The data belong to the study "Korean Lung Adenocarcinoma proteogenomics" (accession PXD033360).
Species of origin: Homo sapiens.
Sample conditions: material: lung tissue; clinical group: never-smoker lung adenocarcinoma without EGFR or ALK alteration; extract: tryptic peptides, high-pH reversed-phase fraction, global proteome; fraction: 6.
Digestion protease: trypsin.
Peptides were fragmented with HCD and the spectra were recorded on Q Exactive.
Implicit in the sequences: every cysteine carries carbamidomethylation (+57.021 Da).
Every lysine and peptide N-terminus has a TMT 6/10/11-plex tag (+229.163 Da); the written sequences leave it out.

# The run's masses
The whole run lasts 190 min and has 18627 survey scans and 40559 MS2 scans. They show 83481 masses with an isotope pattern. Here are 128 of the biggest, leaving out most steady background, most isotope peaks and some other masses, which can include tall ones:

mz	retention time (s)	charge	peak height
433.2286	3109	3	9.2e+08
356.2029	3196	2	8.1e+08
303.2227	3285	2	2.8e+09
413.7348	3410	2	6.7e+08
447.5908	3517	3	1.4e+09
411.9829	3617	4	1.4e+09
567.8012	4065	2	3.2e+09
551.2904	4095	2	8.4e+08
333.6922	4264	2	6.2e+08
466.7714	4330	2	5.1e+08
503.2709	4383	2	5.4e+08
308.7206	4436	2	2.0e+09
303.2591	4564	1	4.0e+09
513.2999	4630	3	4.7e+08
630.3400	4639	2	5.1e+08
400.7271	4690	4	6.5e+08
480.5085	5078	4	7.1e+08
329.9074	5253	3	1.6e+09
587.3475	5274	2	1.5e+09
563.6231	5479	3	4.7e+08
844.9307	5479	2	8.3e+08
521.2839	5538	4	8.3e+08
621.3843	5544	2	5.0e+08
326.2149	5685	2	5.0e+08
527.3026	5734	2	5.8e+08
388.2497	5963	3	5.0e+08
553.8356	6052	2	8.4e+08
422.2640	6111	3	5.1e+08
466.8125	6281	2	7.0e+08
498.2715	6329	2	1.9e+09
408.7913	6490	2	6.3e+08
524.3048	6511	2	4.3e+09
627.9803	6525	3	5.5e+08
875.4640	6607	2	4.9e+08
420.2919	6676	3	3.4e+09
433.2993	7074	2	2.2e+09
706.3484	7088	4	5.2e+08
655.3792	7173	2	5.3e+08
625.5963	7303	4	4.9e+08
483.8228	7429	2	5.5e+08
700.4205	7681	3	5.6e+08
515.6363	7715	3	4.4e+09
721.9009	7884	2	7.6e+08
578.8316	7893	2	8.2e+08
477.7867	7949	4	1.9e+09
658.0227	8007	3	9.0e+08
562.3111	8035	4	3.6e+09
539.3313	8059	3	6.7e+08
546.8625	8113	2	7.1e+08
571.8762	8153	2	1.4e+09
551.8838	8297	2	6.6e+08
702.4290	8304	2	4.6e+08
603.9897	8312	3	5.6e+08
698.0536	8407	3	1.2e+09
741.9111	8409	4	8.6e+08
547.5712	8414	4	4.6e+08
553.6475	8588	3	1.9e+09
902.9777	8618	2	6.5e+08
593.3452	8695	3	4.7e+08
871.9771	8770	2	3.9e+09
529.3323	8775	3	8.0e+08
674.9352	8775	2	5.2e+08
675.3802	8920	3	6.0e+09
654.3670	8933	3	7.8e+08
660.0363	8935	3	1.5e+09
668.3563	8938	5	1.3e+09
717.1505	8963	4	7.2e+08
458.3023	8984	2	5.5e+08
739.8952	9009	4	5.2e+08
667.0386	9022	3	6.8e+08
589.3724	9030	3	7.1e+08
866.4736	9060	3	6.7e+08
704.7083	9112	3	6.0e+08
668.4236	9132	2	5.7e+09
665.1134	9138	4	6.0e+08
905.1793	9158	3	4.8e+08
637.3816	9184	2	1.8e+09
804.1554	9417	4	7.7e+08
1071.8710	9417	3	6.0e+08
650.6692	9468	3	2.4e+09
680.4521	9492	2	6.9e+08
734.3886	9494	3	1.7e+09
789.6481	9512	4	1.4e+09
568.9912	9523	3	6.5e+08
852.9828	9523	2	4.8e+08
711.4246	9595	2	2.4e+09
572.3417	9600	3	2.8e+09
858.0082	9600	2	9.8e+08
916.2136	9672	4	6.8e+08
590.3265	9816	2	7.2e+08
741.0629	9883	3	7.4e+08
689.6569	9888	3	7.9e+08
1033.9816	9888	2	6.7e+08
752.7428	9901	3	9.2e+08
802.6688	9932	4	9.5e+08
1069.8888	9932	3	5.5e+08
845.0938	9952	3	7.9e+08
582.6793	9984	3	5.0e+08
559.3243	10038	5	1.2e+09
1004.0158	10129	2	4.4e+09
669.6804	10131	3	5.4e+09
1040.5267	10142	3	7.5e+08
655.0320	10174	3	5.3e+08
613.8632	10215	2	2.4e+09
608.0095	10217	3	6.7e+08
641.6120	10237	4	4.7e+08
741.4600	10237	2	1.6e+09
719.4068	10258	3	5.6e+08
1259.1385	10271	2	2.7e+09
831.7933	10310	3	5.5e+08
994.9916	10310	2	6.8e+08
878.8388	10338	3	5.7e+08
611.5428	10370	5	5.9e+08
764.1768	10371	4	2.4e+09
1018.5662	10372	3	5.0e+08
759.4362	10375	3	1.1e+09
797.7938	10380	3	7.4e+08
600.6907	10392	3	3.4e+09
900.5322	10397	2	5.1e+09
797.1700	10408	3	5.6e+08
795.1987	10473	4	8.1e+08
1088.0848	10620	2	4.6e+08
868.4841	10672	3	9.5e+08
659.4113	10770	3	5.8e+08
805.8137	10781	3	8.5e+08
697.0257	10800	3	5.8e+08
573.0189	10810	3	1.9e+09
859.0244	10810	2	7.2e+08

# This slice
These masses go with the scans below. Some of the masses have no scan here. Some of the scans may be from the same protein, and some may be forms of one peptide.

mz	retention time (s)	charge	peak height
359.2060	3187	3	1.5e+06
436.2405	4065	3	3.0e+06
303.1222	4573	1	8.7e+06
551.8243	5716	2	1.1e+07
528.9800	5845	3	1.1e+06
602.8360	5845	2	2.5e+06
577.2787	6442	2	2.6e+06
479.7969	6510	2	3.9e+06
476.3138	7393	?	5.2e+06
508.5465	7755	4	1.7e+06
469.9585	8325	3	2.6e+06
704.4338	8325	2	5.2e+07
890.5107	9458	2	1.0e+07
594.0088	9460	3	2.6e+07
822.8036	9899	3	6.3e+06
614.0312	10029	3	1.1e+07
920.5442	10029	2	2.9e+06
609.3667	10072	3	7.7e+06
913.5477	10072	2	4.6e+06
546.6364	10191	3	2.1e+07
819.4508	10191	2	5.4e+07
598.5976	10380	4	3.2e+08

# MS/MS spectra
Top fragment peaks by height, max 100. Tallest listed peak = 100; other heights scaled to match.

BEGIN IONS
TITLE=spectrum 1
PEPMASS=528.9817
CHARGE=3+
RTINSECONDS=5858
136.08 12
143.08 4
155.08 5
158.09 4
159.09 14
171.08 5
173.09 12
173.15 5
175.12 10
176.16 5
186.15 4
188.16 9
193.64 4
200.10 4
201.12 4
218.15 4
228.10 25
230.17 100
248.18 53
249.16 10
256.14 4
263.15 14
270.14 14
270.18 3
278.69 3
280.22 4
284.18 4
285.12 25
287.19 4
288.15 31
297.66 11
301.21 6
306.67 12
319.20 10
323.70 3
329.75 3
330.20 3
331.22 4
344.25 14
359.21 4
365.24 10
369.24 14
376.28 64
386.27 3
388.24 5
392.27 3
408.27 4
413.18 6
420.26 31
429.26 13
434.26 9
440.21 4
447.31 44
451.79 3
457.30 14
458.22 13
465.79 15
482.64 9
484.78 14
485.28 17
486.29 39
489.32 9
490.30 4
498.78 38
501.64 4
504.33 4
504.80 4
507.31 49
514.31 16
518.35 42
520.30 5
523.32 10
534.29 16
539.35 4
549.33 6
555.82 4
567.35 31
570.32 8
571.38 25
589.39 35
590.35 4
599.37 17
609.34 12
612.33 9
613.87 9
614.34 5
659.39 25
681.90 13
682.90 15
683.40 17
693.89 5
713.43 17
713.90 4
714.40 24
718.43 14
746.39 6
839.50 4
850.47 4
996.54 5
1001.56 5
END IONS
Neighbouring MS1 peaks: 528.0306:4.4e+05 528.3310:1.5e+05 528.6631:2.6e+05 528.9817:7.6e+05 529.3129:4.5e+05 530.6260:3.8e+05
Interpretation: RPTPWEAAAK (confident)
From: Isoform 2 of Synaptopodin-2 (SYNPO2, Q9UMS6-2)
Peak annotations: y_1 at 376.28 | y_2 at 447.31 | y_3 at 518.35 | y_4 at 589.39 | y_5 at 718.43 | y_7 at 1001.56 | b_1 at 386.27 | b_1^2+ at 193.64 | b_5^2+ at 434.26 | b_6 at 996.54 | b_6^2+ at 498.78 | b_7^2+ at 534.29 | y_4-H2O at 571.38 | b_3-NH3 at 567.35 | b_3-NH3^2+ at 284.18 | b_5-NH3 at 850.47 | internal-PWE at 413.18 | Imm-W at 159.09 | intact tag at 230.17

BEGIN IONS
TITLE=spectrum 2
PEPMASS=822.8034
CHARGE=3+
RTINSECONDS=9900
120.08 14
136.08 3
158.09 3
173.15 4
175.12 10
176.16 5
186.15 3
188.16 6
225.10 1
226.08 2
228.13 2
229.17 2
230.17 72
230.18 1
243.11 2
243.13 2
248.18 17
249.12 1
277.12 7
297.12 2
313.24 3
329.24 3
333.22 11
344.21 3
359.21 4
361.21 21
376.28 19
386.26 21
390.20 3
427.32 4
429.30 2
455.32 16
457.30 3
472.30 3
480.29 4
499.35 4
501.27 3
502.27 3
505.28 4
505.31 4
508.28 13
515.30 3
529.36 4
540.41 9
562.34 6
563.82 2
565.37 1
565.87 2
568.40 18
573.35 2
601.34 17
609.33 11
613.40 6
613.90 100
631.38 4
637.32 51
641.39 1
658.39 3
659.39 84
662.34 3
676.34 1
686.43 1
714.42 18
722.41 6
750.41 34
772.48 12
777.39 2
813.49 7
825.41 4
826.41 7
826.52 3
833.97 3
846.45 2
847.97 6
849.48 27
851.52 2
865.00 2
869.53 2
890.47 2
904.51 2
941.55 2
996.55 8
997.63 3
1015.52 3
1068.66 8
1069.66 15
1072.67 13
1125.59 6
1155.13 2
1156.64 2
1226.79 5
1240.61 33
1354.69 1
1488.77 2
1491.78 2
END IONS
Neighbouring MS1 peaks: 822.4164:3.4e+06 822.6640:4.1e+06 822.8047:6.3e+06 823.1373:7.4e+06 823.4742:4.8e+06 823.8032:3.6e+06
Interpretation: MFEIVFEDPKIPGEK (confident)
From: Bifunctional glutamate/proline--tRNA ligase (EPRS1, P07814)
Peak annotations: y_1 at 376.28 | y_3 at 562.34 | y_4 at 659.39 | y_5 at 772.48 | y_6^2+ at 565.37 | y_7 at 1226.79 | y_7^2+ at 613.90 | b_1 at 361.21 | b_2 at 508.28 | b_3 at 637.32 | b_4 at 750.41 | b_5 at 849.48 | b_6 at 996.55 | b_7 at 1125.59 | b_8 at 1240.61 | b_10^2+ at 847.97 | b_11^2+ at 904.51 | y_4-H2O at 641.39 | a_1 at 333.22 | a_2 at 480.29 | a_3 at 609.33 | a_4 at 722.41 | internal-EI at 243.13 | internal-FE-CO at 249.12 | internal-FE at 277.12 | internal-FEI at 390.20 | internal-PK-CO at 427.32 | internal-PK at 455.32 | internal-PKI at 568.40 | internal-PKIPGE at 851.52 | Imm-F at 120.08 | intact tag at 230.17

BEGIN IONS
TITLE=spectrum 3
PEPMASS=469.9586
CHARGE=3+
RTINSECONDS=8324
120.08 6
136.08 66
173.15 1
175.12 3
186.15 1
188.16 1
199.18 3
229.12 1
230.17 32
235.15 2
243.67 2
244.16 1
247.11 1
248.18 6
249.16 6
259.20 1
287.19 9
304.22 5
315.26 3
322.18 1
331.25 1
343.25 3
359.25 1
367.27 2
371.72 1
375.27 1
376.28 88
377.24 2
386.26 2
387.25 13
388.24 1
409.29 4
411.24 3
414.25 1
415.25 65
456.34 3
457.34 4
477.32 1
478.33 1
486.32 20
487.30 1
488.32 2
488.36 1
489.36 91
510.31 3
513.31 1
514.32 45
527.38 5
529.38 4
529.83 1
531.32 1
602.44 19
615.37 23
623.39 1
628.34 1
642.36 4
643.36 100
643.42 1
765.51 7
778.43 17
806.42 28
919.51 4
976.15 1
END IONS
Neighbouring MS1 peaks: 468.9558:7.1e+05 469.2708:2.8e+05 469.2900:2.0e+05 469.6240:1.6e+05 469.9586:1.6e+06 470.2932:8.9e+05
Interpretation: GQVEYLLK (confident)
From: Chromobox protein homolog 5 (CBX5, P45973)
Peak annotations: y_1 at 376.28 | y_2 at 489.36 | y_3 at 602.44 | y_4 at 765.51 | b_1 at 287.19 | b_2 at 415.25 | b_3 at 514.32 | b_4 at 643.36 | b_5 at 806.42 | b_6 at 919.51 | y_1-NH3 at 359.25 | a_1 at 259.20 | a_2 at 387.25 | a_3 at 486.32 | a_4 at 615.37 | a_5 at 778.43 | internal-VE at 229.12 | Imm-Y at 136.08 | intact tag at 230.17

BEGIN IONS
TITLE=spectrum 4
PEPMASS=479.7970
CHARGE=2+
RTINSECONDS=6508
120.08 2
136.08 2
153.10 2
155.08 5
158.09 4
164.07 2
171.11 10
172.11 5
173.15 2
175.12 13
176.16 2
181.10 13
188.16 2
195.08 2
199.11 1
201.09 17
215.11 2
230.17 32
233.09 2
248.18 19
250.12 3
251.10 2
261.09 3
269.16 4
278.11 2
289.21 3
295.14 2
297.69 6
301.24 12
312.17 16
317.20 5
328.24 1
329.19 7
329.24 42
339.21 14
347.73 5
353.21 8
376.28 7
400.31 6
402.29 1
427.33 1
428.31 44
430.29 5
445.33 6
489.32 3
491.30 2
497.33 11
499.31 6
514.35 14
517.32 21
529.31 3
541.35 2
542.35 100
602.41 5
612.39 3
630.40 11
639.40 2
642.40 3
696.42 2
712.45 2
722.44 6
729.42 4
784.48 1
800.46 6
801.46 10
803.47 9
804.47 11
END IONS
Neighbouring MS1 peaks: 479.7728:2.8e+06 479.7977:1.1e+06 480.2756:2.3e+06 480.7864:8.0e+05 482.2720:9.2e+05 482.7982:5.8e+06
Interpretation: SLSLPGR (confident)
From: Isoform 2 of Synaptopodin-2 (SYNPO2, Q9UMS6-2)
Peak annotations: y_1 at 175.12 | y_3 at 329.19 | y_5 at 529.31 | y_6 at 642.40 | b_1 at 317.20 | b_2 at 430.29 | b_3 at 517.32 | b_4 at 630.40 | b_6 at 784.48 | y_1-NH3 at 158.09 | y_2-NH3 at 215.11 | y_3-NH3 at 312.17 | b_3-H2O at 499.31 | b_4-H2O at 612.39 | a_1 at 289.21 | a_2 at 402.29 | a_3 at 489.32 | a_4 at 602.41 | intact tag at 230.17

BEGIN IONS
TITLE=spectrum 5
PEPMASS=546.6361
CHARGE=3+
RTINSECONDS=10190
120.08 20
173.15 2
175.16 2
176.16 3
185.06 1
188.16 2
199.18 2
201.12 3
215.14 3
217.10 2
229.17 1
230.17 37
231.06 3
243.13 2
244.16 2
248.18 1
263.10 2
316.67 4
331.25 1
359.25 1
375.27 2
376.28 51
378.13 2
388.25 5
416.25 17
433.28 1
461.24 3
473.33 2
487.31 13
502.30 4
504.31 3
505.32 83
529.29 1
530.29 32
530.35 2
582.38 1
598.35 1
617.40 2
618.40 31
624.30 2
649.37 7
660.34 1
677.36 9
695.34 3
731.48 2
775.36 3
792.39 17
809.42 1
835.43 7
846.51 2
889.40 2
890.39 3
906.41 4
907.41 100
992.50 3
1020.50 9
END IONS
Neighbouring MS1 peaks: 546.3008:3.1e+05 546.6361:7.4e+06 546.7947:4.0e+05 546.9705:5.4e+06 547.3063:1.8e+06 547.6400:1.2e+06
Interpretation: WNFDDLLEK (confident)
From: Developmentally-regulated GTP-binding protein 1 (DRG1, Q9Y295)
Peak annotations: y_1 at 376.28 | y_2 at 505.32 | y_3 at 618.40 | y_4 at 731.48 | y_5 at 846.51 | b_1 at 416.25 | b_2 at 530.29 | b_3 at 677.36 | b_4 at 792.39 | b_5 at 907.41 | b_6 at 1020.50 | y_1-NH3 at 359.25 | y_2-H2O at 487.31 | y_2-H2O^2+ at 244.16 | b_3-NH3 at 660.34 | b_4-NH3 at 775.36 | b_5-H2O at 889.40 | b_5-NH3 at 890.39 | a_1 at 388.25 | a_2 at 502.30 | a_3 at 649.37 | a_6 at 992.50 | internal-LE-CO at 215.14 | internal-DD at 231.06 | internal-LE at 243.13 | internal-FD at 263.10 | internal-FDD at 378.13 | Imm-F at 120.08 | intact tag at 230.17

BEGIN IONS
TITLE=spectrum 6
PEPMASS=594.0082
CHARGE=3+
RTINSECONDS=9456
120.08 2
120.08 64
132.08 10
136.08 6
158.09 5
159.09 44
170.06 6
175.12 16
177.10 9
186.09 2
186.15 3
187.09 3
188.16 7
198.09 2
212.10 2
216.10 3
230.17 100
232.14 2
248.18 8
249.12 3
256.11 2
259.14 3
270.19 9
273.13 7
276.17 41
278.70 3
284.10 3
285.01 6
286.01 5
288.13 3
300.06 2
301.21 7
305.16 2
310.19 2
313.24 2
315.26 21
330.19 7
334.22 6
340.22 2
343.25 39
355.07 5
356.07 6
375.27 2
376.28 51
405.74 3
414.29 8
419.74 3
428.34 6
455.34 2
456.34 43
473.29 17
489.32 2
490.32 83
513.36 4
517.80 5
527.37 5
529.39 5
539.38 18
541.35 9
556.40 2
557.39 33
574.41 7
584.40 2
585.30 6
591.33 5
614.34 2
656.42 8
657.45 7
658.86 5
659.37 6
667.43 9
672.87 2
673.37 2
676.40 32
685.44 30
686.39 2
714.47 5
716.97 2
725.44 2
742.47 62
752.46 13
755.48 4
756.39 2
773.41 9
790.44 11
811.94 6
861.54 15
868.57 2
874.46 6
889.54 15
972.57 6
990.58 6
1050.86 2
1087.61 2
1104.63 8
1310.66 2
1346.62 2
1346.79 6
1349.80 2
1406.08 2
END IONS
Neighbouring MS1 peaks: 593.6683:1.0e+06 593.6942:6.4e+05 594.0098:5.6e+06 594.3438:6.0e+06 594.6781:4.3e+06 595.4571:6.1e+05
Interpretation: LLTQGFTNWNK (confident)
From: SWI/SNF-related matrix-associated actin-dependent regulator of chromatin subfamily A member 5 (SMARCA5, O60264)
Peak annotations: y_1 at 376.28 | y_2 at 490.32 | y_3 at 676.40 | y_4 at 790.44 | b_1 at 343.25 | b_2 at 456.34 | b_3 at 557.39 | b_4 at 685.44 | b_5 at 742.47 | b_6 at 889.54 | b_7 at 990.58 | b_8 at 1104.63 | y_2-NH3 at 473.29 | y_3-NH3 at 659.37 | y_3-NH3^2+ at 330.19 | y_4-NH3 at 773.41 | y_5-NH3 at 874.46 | b_3-H2O at 539.38 | b_4-H2O at 667.43 | b_5-NH3 at 725.44 | b_7-H2O at 972.57 | b_8-NH3 at 1087.61 | a_1 at 315.26 | a_2 at 428.34 | a_3 at 529.39 | a_4 at 657.45 | a_5 at 714.47 | a_6 at 861.54 | internal-TN-H2O at 198.09 | internal-TN at 216.10 | internal-FT at 249.12 | Imm-F at 120.08 | Imm-W at 159.09 | intact tag at 230.17
Likely co-fragmented peptide: ALLEVLGRLPPDTR (3+, m/z 593.69): y_1 at 175.12 | y_2 at 276.17 | b_2 at 414.29 | b_3 at 527.37 | y_5 at 585.30 | b_4 at 656.42 | b_5 at 755.48 | b_6 at 868.57

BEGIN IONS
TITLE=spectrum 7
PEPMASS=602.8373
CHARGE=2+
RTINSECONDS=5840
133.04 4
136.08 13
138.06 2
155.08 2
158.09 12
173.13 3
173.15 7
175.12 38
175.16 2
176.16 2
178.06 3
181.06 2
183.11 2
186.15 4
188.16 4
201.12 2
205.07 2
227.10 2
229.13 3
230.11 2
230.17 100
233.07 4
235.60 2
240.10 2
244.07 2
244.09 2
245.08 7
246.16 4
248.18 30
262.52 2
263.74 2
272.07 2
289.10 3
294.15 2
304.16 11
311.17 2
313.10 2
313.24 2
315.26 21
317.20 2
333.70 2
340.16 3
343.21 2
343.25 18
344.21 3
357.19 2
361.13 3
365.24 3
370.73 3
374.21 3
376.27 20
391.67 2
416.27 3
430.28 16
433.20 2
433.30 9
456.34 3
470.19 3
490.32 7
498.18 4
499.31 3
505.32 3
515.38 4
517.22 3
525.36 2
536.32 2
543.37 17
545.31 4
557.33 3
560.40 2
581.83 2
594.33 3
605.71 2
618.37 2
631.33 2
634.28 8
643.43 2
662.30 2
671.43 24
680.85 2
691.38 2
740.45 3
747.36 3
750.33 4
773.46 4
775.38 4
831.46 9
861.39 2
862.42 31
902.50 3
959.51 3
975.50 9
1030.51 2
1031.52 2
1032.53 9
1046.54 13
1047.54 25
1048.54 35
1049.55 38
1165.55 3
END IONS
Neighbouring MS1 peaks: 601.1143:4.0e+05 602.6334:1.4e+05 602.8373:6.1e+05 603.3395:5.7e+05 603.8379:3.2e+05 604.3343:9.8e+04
Interpretation: ISLQCQAR (confident)
From: V-set and immunoglobulin domain-containing protein 4 (VSIG4, Q9Y279)
Peak annotations: y_1 at 175.12 | y_2 at 246.16 | y_3 at 374.21 | y_5 at 662.30 | y_6 at 775.38 | y_7 at 862.42 | b_1 at 343.25 | b_2 at 430.28 | b_3 at 543.37 | b_4 at 671.43 | b_5 at 831.46 | b_6 at 959.51 | y_1-NH3 at 158.09 | y_2-NH3 at 229.13 | y_3-NH3 at 357.19 | y_4-NH3 at 517.22 | b_3-H2O at 525.36 | a_1 at 315.26 | a_3 at 515.38 | a_4 at 643.43 | precursor-NH3^2+ at 594.33 | Imm-C(cam) at 133.04 | intact tag at 230.17

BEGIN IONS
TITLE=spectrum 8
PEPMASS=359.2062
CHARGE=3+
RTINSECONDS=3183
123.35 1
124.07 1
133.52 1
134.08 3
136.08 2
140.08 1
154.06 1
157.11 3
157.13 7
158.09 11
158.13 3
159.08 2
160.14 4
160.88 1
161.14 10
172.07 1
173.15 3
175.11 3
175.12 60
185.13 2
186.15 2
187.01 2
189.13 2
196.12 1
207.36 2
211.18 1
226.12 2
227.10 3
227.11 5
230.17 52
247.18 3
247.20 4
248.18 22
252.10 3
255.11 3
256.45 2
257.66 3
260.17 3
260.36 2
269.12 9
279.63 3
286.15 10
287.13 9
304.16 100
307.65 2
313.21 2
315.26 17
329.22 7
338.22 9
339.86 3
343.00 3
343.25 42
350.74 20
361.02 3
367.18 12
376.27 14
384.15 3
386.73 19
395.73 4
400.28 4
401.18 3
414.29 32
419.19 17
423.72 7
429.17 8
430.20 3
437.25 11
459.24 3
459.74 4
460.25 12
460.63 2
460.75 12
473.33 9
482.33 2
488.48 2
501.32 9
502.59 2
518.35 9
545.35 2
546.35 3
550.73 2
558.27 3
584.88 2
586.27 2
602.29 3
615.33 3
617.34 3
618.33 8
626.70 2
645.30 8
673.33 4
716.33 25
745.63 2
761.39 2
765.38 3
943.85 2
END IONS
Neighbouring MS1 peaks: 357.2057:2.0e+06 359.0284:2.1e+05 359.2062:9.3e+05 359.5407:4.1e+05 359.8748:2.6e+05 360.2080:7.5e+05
Interpretation: IASRDER (probable)
From: Isoform 2 of Synaptopodin-2 (SYNPO2, Q9UMS6-2) (or a close relative)
Peak annotations: y_1 at 175.12 | y_2 at 304.16 | y_3 at 419.19 | y_6^2+ at 367.18 | b_1 at 343.25 | b_2 at 414.29 | b_3 at 501.32 | b_4^2+ at 329.22 | b_5^2+ at 386.73 | y_1-H2O at 157.11 | y_1-NH3 at 158.09 | y_2-H2O at 286.15 | y_2-NH3 at 287.13 | y_3-H2O at 401.18 | y_4-NH3 at 558.27 | y_4-NH3^2+ at 279.63 | y_5-NH3 at 645.30 | y_6-NH3 at 716.33 | a_1 at 315.26 | a_3 at 473.33 | internal-AS at 159.08 | internal-ASRD at 430.20 | intact tag at 230.17

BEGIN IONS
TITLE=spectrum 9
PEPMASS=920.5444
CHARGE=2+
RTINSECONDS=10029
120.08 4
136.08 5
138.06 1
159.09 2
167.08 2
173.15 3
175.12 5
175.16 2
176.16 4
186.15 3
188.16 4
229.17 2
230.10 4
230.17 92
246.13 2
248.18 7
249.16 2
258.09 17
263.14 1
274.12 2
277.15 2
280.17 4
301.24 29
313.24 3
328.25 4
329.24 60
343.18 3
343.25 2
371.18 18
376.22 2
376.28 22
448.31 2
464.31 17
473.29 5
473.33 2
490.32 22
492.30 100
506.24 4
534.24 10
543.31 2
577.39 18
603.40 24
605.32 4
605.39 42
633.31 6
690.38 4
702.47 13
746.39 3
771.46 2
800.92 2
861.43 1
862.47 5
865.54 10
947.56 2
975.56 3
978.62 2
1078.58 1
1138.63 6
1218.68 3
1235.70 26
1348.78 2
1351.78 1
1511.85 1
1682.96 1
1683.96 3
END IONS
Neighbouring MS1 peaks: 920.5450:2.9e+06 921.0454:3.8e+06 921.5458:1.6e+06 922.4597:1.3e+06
Interpretation: VYIPCIYVLNK (confident)
From: Developmentally-regulated GTP-binding protein 1 (DRG1, Q9Y295)
Peak annotations: y_1 at 376.28 | y_2 at 490.32 | y_3 at 603.40 | y_4 at 702.47 | y_5 at 865.54 | y_6 at 978.62 | y_8 at 1235.70 | y_9 at 1348.78 | y_10 at 1511.85 | b_1 at 329.24 | b_2 at 492.30 | b_3 at 605.39 | b_5 at 862.47 | b_6 at 975.56 | b_7 at 1138.63 | y_2-NH3 at 473.29 | y_8-NH3 at 1218.68 | a_1 at 301.24 | a_2 at 464.31 | a_3 at 577.39 | a_6 at 947.56 | internal-PC-CO at 230.10 | internal-CI-CO at 246.13 | internal-YI-CO at 249.16 | internal-PC at 258.09 | internal-YV at 263.14 | internal-CI at 274.12 | internal-YI at 277.15 | internal-IPC at 371.18 | internal-IYV at 376.22 | internal-YIPC at 534.24 | internal-PCIYV at 633.31 | internal-PCIYVL at 746.39 | Imm-Y at 136.08 | intact tag at 230.17

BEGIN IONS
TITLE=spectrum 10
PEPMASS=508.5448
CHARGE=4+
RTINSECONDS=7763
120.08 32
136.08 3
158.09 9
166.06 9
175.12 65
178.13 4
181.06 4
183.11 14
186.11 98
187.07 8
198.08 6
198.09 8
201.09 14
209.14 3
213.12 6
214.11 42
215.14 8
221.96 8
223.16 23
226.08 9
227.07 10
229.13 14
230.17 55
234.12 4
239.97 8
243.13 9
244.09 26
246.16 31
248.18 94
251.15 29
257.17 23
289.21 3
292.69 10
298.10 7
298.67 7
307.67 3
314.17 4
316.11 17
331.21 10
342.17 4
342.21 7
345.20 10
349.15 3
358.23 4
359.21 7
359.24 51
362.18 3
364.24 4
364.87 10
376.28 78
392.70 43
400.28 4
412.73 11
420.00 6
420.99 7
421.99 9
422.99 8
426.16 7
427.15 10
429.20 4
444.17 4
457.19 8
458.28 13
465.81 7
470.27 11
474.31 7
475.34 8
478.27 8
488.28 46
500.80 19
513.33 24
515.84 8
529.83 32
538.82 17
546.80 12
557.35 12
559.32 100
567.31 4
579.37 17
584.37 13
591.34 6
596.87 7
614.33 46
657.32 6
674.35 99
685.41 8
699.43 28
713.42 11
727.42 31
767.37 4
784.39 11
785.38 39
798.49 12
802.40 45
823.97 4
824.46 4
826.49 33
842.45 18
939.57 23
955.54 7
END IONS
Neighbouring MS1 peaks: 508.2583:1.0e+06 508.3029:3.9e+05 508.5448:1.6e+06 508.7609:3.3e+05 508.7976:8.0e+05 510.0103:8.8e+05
Interpretation: Q[Ammonia-loss]VSSLVLHIEEAHK (possible)
From: Ras GTPase-activating protein 1 (RASA1, P20936), if the peptide is right
Peak annotations: y_1 at 376.28 | y_2 at 513.33 | y_2^2+ at 257.17 | y_3 at 584.37 | y_3^2+ at 292.69 | y_4 at 713.42 | y_5 at 842.45 | y_6 at 955.54 | y_6^2+ at 478.27 | y_7^2+ at 546.80 | y_7^3+ at 364.87 | b_4 at 614.33 | b_5 at 727.42 | b_6 at 826.49 | b_7 at 939.57 | b_8^2+ at 538.82 | y_5-H2O^2+ at 412.73 | a_5 at 699.43 | a_6 at 798.49 | internal-LHI at 364.24 | intact tag at 230.17

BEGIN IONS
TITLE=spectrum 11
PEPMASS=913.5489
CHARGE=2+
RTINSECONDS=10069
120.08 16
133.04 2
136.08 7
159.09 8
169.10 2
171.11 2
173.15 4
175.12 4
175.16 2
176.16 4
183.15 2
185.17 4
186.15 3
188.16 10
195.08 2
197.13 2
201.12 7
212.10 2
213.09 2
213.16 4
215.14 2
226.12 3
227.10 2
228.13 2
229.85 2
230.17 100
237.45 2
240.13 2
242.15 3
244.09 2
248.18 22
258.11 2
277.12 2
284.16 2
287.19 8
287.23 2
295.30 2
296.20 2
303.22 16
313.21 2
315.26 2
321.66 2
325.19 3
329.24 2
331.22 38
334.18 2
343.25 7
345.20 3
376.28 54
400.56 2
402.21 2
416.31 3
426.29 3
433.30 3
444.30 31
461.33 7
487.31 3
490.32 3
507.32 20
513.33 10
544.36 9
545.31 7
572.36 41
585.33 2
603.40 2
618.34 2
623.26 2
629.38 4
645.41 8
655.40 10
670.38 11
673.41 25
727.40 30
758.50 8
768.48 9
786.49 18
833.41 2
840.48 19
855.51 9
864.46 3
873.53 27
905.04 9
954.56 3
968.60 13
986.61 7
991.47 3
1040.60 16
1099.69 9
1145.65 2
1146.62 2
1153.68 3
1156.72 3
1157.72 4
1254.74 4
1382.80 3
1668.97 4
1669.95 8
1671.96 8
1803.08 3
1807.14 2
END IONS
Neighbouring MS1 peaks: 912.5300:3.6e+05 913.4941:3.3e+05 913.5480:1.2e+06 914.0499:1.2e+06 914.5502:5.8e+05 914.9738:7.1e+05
Interpretation: TLQTISLLGYMK (confident)
From: SWI/SNF-related matrix-associated actin-dependent regulator of chromatin subfamily A member 5 (SMARCA5, O60264)
Peak annotations: y_1 at 376.28 | y_2 at 507.32 | y_3 at 670.38 | y_4 at 727.40 | y_5 at 840.48 | y_7 at 1040.60 | y_8 at 1153.68 | y_9 at 1254.74 | y_10 at 1382.80 | b_1 at 331.22 | b_2 at 444.30 | b_3 at 572.36 | b_4 at 673.41 | b_5 at 786.49 | b_6 at 873.53 | b_7 at 986.61 | b_8 at 1099.69 | b_9 at 1156.72 | b_2-H2O at 426.29 | b_4-H2O at 655.40 | b_5-H2O at 768.48 | b_6-H2O at 855.51 | b_7-H2O at 968.60 | a_1 at 303.22 | a_2 at 416.31 | a_3 at 544.36 | a_4 at 645.41 | a_5 at 758.50 | precursor-NH3^2+ at 905.04 | internal-LG at 171.11 | internal-TI-H2O at 197.13 | internal-IS at 201.12 | internal-TI at 215.14 | internal-LQ at 242.15 | internal-LGY at 334.18 | Imm-Y at 136.08 | intact tag at 230.17 | b_9 13C at 1157.72

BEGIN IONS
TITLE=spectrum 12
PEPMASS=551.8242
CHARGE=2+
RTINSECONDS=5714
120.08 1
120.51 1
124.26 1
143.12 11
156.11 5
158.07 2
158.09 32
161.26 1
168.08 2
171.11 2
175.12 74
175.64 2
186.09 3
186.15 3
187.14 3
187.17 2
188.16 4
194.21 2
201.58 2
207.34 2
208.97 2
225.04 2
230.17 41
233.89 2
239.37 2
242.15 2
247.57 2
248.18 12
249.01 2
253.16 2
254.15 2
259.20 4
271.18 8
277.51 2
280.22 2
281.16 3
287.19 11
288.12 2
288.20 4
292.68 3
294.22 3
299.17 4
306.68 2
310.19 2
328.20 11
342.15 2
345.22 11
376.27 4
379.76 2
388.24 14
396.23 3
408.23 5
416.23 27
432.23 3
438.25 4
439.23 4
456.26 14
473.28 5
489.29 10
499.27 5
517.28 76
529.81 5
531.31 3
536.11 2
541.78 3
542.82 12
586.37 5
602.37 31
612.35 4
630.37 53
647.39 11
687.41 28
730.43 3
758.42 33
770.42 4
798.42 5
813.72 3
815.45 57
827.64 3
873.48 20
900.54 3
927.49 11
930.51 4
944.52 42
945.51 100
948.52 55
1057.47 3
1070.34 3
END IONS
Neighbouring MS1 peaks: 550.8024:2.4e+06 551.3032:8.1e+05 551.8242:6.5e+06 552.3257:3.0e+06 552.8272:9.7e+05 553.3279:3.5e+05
Interpretation: GETIQGLR (confident)
From: Translation initiation factor eIF2B subunit alpha (EIF2B1, Q14232)
Peak annotations: y_1 at 175.12 | y_2 at 288.20 | y_3 at 345.22 | y_4 at 473.28 | y_5 at 586.37 | y_6 at 687.41 | b_1 at 287.19 | b_2 at 416.23 | b_3 at 517.28 | b_4 at 630.37 | b_5 at 758.42 | b_6 at 815.45 | y_1-NH3 at 158.09 | y_2-NH3 at 271.18 | y_3-NH3 at 328.20 | y_4-NH3 at 456.26 | b_3-H2O at 499.27 | b_4-H2O at 612.35 | b_6-NH3 at 798.42 | a_1 at 259.20 | a_2 at 388.24 | a_3 at 489.29 | a_4 at 602.37 | a_5 at 730.43 | precursor-H2O^2+ at 542.82 | internal-GL-CO at 143.12 | internal-GL at 171.11 | internal-QG at 186.09 | internal-IQ at 242.15 | internal-IQG at 299.17 | intact tag at 230.17

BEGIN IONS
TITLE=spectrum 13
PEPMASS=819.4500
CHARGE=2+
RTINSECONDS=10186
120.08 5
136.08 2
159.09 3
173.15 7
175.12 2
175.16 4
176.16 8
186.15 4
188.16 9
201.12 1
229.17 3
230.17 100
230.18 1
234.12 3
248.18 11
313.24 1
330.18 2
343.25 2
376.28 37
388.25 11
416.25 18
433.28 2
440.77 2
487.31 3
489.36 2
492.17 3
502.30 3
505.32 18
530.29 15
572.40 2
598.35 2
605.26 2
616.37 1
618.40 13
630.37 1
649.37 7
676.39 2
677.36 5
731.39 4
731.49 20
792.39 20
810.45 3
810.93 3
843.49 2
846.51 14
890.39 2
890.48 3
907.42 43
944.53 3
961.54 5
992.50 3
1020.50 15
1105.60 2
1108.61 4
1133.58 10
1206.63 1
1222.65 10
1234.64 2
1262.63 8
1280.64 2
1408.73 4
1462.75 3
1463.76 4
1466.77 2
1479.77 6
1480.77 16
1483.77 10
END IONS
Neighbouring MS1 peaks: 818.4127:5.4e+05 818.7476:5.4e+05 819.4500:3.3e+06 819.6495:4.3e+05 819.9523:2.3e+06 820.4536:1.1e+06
The same neutral mass as scan 5, at another charge and at about the same time. Recurring here: that scan's b_4, b_5, b_6, y_1, y_2, y_3, y_4 and y_5.
Interpretation: WNFDDLLEK (confident)
From: Developmentally-regulated GTP-binding protein 1 (DRG1, Q9Y295)
Peak annotations: y_1 at 376.28 | y_2 at 505.32 | y_3 at 618.40 | y_4 at 731.49 | y_5 at 846.51 | y_6 at 961.54 | y_7 at 1108.61 | y_8 at 1222.65 | b_1 at 416.25 | b_2 at 530.29 | b_3 at 677.36 | b_4 at 792.39 | b_5 at 907.42 | b_6 at 1020.50 | b_7 at 1133.58 | b_8 at 1262.63 | y_2-H2O at 487.31 | b_5-NH3 at 890.39 | a_1 at 388.25 | a_2 at 502.30 | a_3 at 649.37 | a_6 at 992.50 | a_7 at 1105.60 | a_8 at 1234.64 | precursor-H2O^2+ at 810.45 | precursor-NH3^2+ at 810.93 | internal-NFDD at 492.17 | Imm-F at 120.08 | Imm-W at 159.09 | intact tag at 230.17

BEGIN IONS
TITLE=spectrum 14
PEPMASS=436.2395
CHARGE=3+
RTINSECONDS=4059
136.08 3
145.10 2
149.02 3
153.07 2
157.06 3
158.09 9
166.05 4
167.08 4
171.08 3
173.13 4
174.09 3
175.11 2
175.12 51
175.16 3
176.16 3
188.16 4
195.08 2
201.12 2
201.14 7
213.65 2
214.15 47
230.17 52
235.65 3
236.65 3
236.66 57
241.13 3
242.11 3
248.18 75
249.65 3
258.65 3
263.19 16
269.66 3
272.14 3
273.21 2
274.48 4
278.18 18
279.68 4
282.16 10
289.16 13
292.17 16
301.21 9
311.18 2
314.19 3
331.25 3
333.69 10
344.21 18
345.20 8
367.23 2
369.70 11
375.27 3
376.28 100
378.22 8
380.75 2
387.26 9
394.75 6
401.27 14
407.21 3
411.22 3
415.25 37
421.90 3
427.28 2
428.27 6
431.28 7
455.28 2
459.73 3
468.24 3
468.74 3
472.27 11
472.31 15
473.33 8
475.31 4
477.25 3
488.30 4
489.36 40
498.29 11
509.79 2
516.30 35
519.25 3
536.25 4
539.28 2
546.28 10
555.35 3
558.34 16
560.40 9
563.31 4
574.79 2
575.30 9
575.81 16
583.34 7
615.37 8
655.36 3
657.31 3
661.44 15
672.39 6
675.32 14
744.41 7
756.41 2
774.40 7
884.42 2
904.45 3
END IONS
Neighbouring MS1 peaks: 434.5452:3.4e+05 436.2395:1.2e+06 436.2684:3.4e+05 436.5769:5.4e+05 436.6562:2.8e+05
Interpretation: NATVEMTRR (confident)
From: Mothers against decapentaplegic homolog 2 (SMAD2, Q15796)
Peak annotations: y_1 at 175.12 | y_4 at 563.31 | y_4^2+ at 282.16 | b_1 at 344.21 | b_2 at 415.25 | b_3 at 516.30 | b_4 at 615.37 | b_5 at 744.41 | y_1-NH3 at 158.09 | y_2-NH3 at 314.19 | y_4-NH3 at 546.28 | y_5-NH3 at 675.32 | y_6-NH3 at 774.40 | b_3-H2O at 498.29 | a_2 at 387.26 | a_3 at 488.30 | intact tag at 230.17

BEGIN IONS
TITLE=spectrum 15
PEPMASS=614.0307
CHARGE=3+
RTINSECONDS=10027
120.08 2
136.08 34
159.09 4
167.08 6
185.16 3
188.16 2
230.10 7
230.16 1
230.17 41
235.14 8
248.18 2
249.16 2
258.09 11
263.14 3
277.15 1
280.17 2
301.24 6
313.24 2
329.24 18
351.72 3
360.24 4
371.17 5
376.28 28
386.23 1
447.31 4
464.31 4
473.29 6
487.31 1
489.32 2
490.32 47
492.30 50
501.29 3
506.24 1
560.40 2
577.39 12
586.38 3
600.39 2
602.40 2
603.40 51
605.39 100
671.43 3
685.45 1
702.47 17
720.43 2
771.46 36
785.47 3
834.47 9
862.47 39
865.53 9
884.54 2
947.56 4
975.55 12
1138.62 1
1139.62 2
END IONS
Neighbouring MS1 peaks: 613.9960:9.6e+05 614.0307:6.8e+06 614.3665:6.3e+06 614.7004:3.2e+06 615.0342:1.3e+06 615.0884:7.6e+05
Same neutral mass as scan 9, in a different charge state and at about the same time. The peaks in common include that scan's b_5, b_6, b_7, y_1, y_2, y_3, y_4 and y_5.
Interpretation: VYIPCIYVLNK (confident)
From: Developmentally-regulated GTP-binding protein 1 (DRG1, Q9Y295)
Peak annotations: y_1 at 376.28 | y_2 at 490.32 | y_3 at 603.40 | y_4 at 702.47 | y_5 at 865.53 | b_1 at 329.24 | b_2 at 492.30 | b_3 at 605.39 | b_5 at 862.47 | b_6 at 975.55 | b_7 at 1138.62 | y_2-NH3 at 473.29 | y_3-NH3 at 586.38 | y_4-NH3 at 685.45 | a_1 at 301.24 | a_2 at 464.31 | a_3 at 577.39 | a_5 at 834.47 | a_6 at 947.56 | internal-PC-CO at 230.10 | internal-YV-CO at 235.14 | internal-YI-CO at 249.16 | internal-PC at 258.09 | internal-YV at 263.14 | internal-YI at 277.15 | internal-IPC at 371.17 | Imm-Y at 136.08 | intact tag at 230.17

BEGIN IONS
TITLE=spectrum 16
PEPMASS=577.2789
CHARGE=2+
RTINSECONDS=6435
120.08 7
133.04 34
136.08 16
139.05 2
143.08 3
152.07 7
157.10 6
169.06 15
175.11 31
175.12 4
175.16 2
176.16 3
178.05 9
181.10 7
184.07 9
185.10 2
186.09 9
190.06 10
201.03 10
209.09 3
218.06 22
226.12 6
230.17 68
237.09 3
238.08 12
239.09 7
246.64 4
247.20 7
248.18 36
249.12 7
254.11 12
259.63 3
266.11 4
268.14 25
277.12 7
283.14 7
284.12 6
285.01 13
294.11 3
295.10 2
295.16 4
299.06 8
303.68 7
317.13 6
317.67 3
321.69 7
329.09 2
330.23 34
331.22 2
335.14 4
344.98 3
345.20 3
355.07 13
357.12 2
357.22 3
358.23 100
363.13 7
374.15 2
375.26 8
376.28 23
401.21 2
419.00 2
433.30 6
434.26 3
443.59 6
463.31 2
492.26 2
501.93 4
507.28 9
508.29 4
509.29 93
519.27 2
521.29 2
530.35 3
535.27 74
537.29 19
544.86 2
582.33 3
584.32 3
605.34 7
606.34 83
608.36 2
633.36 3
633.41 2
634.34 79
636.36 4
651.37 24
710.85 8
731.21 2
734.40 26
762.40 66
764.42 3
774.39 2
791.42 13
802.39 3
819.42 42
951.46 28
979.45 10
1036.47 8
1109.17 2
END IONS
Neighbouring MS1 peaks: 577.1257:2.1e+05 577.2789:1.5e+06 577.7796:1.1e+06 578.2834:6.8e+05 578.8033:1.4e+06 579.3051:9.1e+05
Interpretation: no confident match

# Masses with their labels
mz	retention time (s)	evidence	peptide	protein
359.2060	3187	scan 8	IASRDER	SYNPO2 (or a close relative)
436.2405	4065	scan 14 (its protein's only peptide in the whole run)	NATVEMTRR	SMAD2 (rests on one peptide)
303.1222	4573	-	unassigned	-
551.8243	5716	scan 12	GETIQGLR	EIF2B1
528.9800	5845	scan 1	RPTPWEAAAK	SYNPO2
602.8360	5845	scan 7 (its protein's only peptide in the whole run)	ISLQCQAR	VSIG4 (rests on one peptide)
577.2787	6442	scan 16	unassigned	-
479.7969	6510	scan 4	SLSLPGR	SYNPO2
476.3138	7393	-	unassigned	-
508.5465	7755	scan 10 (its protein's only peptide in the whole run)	Q[Ammonia-loss]VSSLVLHIEEAHK (only a guess)	RASA1, if the peptide is right (rests on one peptide)
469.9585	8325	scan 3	GQVEYLLK	CBX5
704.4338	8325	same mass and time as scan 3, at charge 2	GQVEYLLK	CBX5
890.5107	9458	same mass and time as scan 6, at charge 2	LLTQGFTNWNK	SMARCA5
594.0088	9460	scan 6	LLTQGFTNWNK	SMARCA5
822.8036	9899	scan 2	MFEIVFEDPKIPGEK	EPRS1
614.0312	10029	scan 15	VYIPCIYVLNK	DRG1
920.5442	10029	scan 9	VYIPCIYVLNK	DRG1
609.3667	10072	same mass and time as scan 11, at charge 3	TLQTISLLGYMK	SMARCA5
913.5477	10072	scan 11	TLQTISLLGYMK	SMARCA5
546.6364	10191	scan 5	WNFDDLLEK	DRG1
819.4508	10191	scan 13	WNFDDLLEK	DRG1
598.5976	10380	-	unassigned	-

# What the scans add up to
- Scans 1, 4 and 8: 3 peptides of Isoform 2 of Synaptopodin-2 (SYNPO2, Q9UMS6-2). These scans cover residues 667-673, 1089-1095 and 1128-1137 of its 1261 residues. 1 of the peptides could also come from a close relative.
- Scans 5, 9, 13 and 15: 2 peptides of Developmentally-regulated GTP-binding protein 1 (DRG1, Q9Y295). These scans cover residues 239-249 and 276-284 of its 367 residues.
- Scans 6 and 11: 2 peptides of SWI/SNF-related matrix-associated actin-dependent regulator of chromatin subfamily A member 5 (SMARCA5, O60264). These scans cover residues 212-223 and 837-847 of its 1052 residues.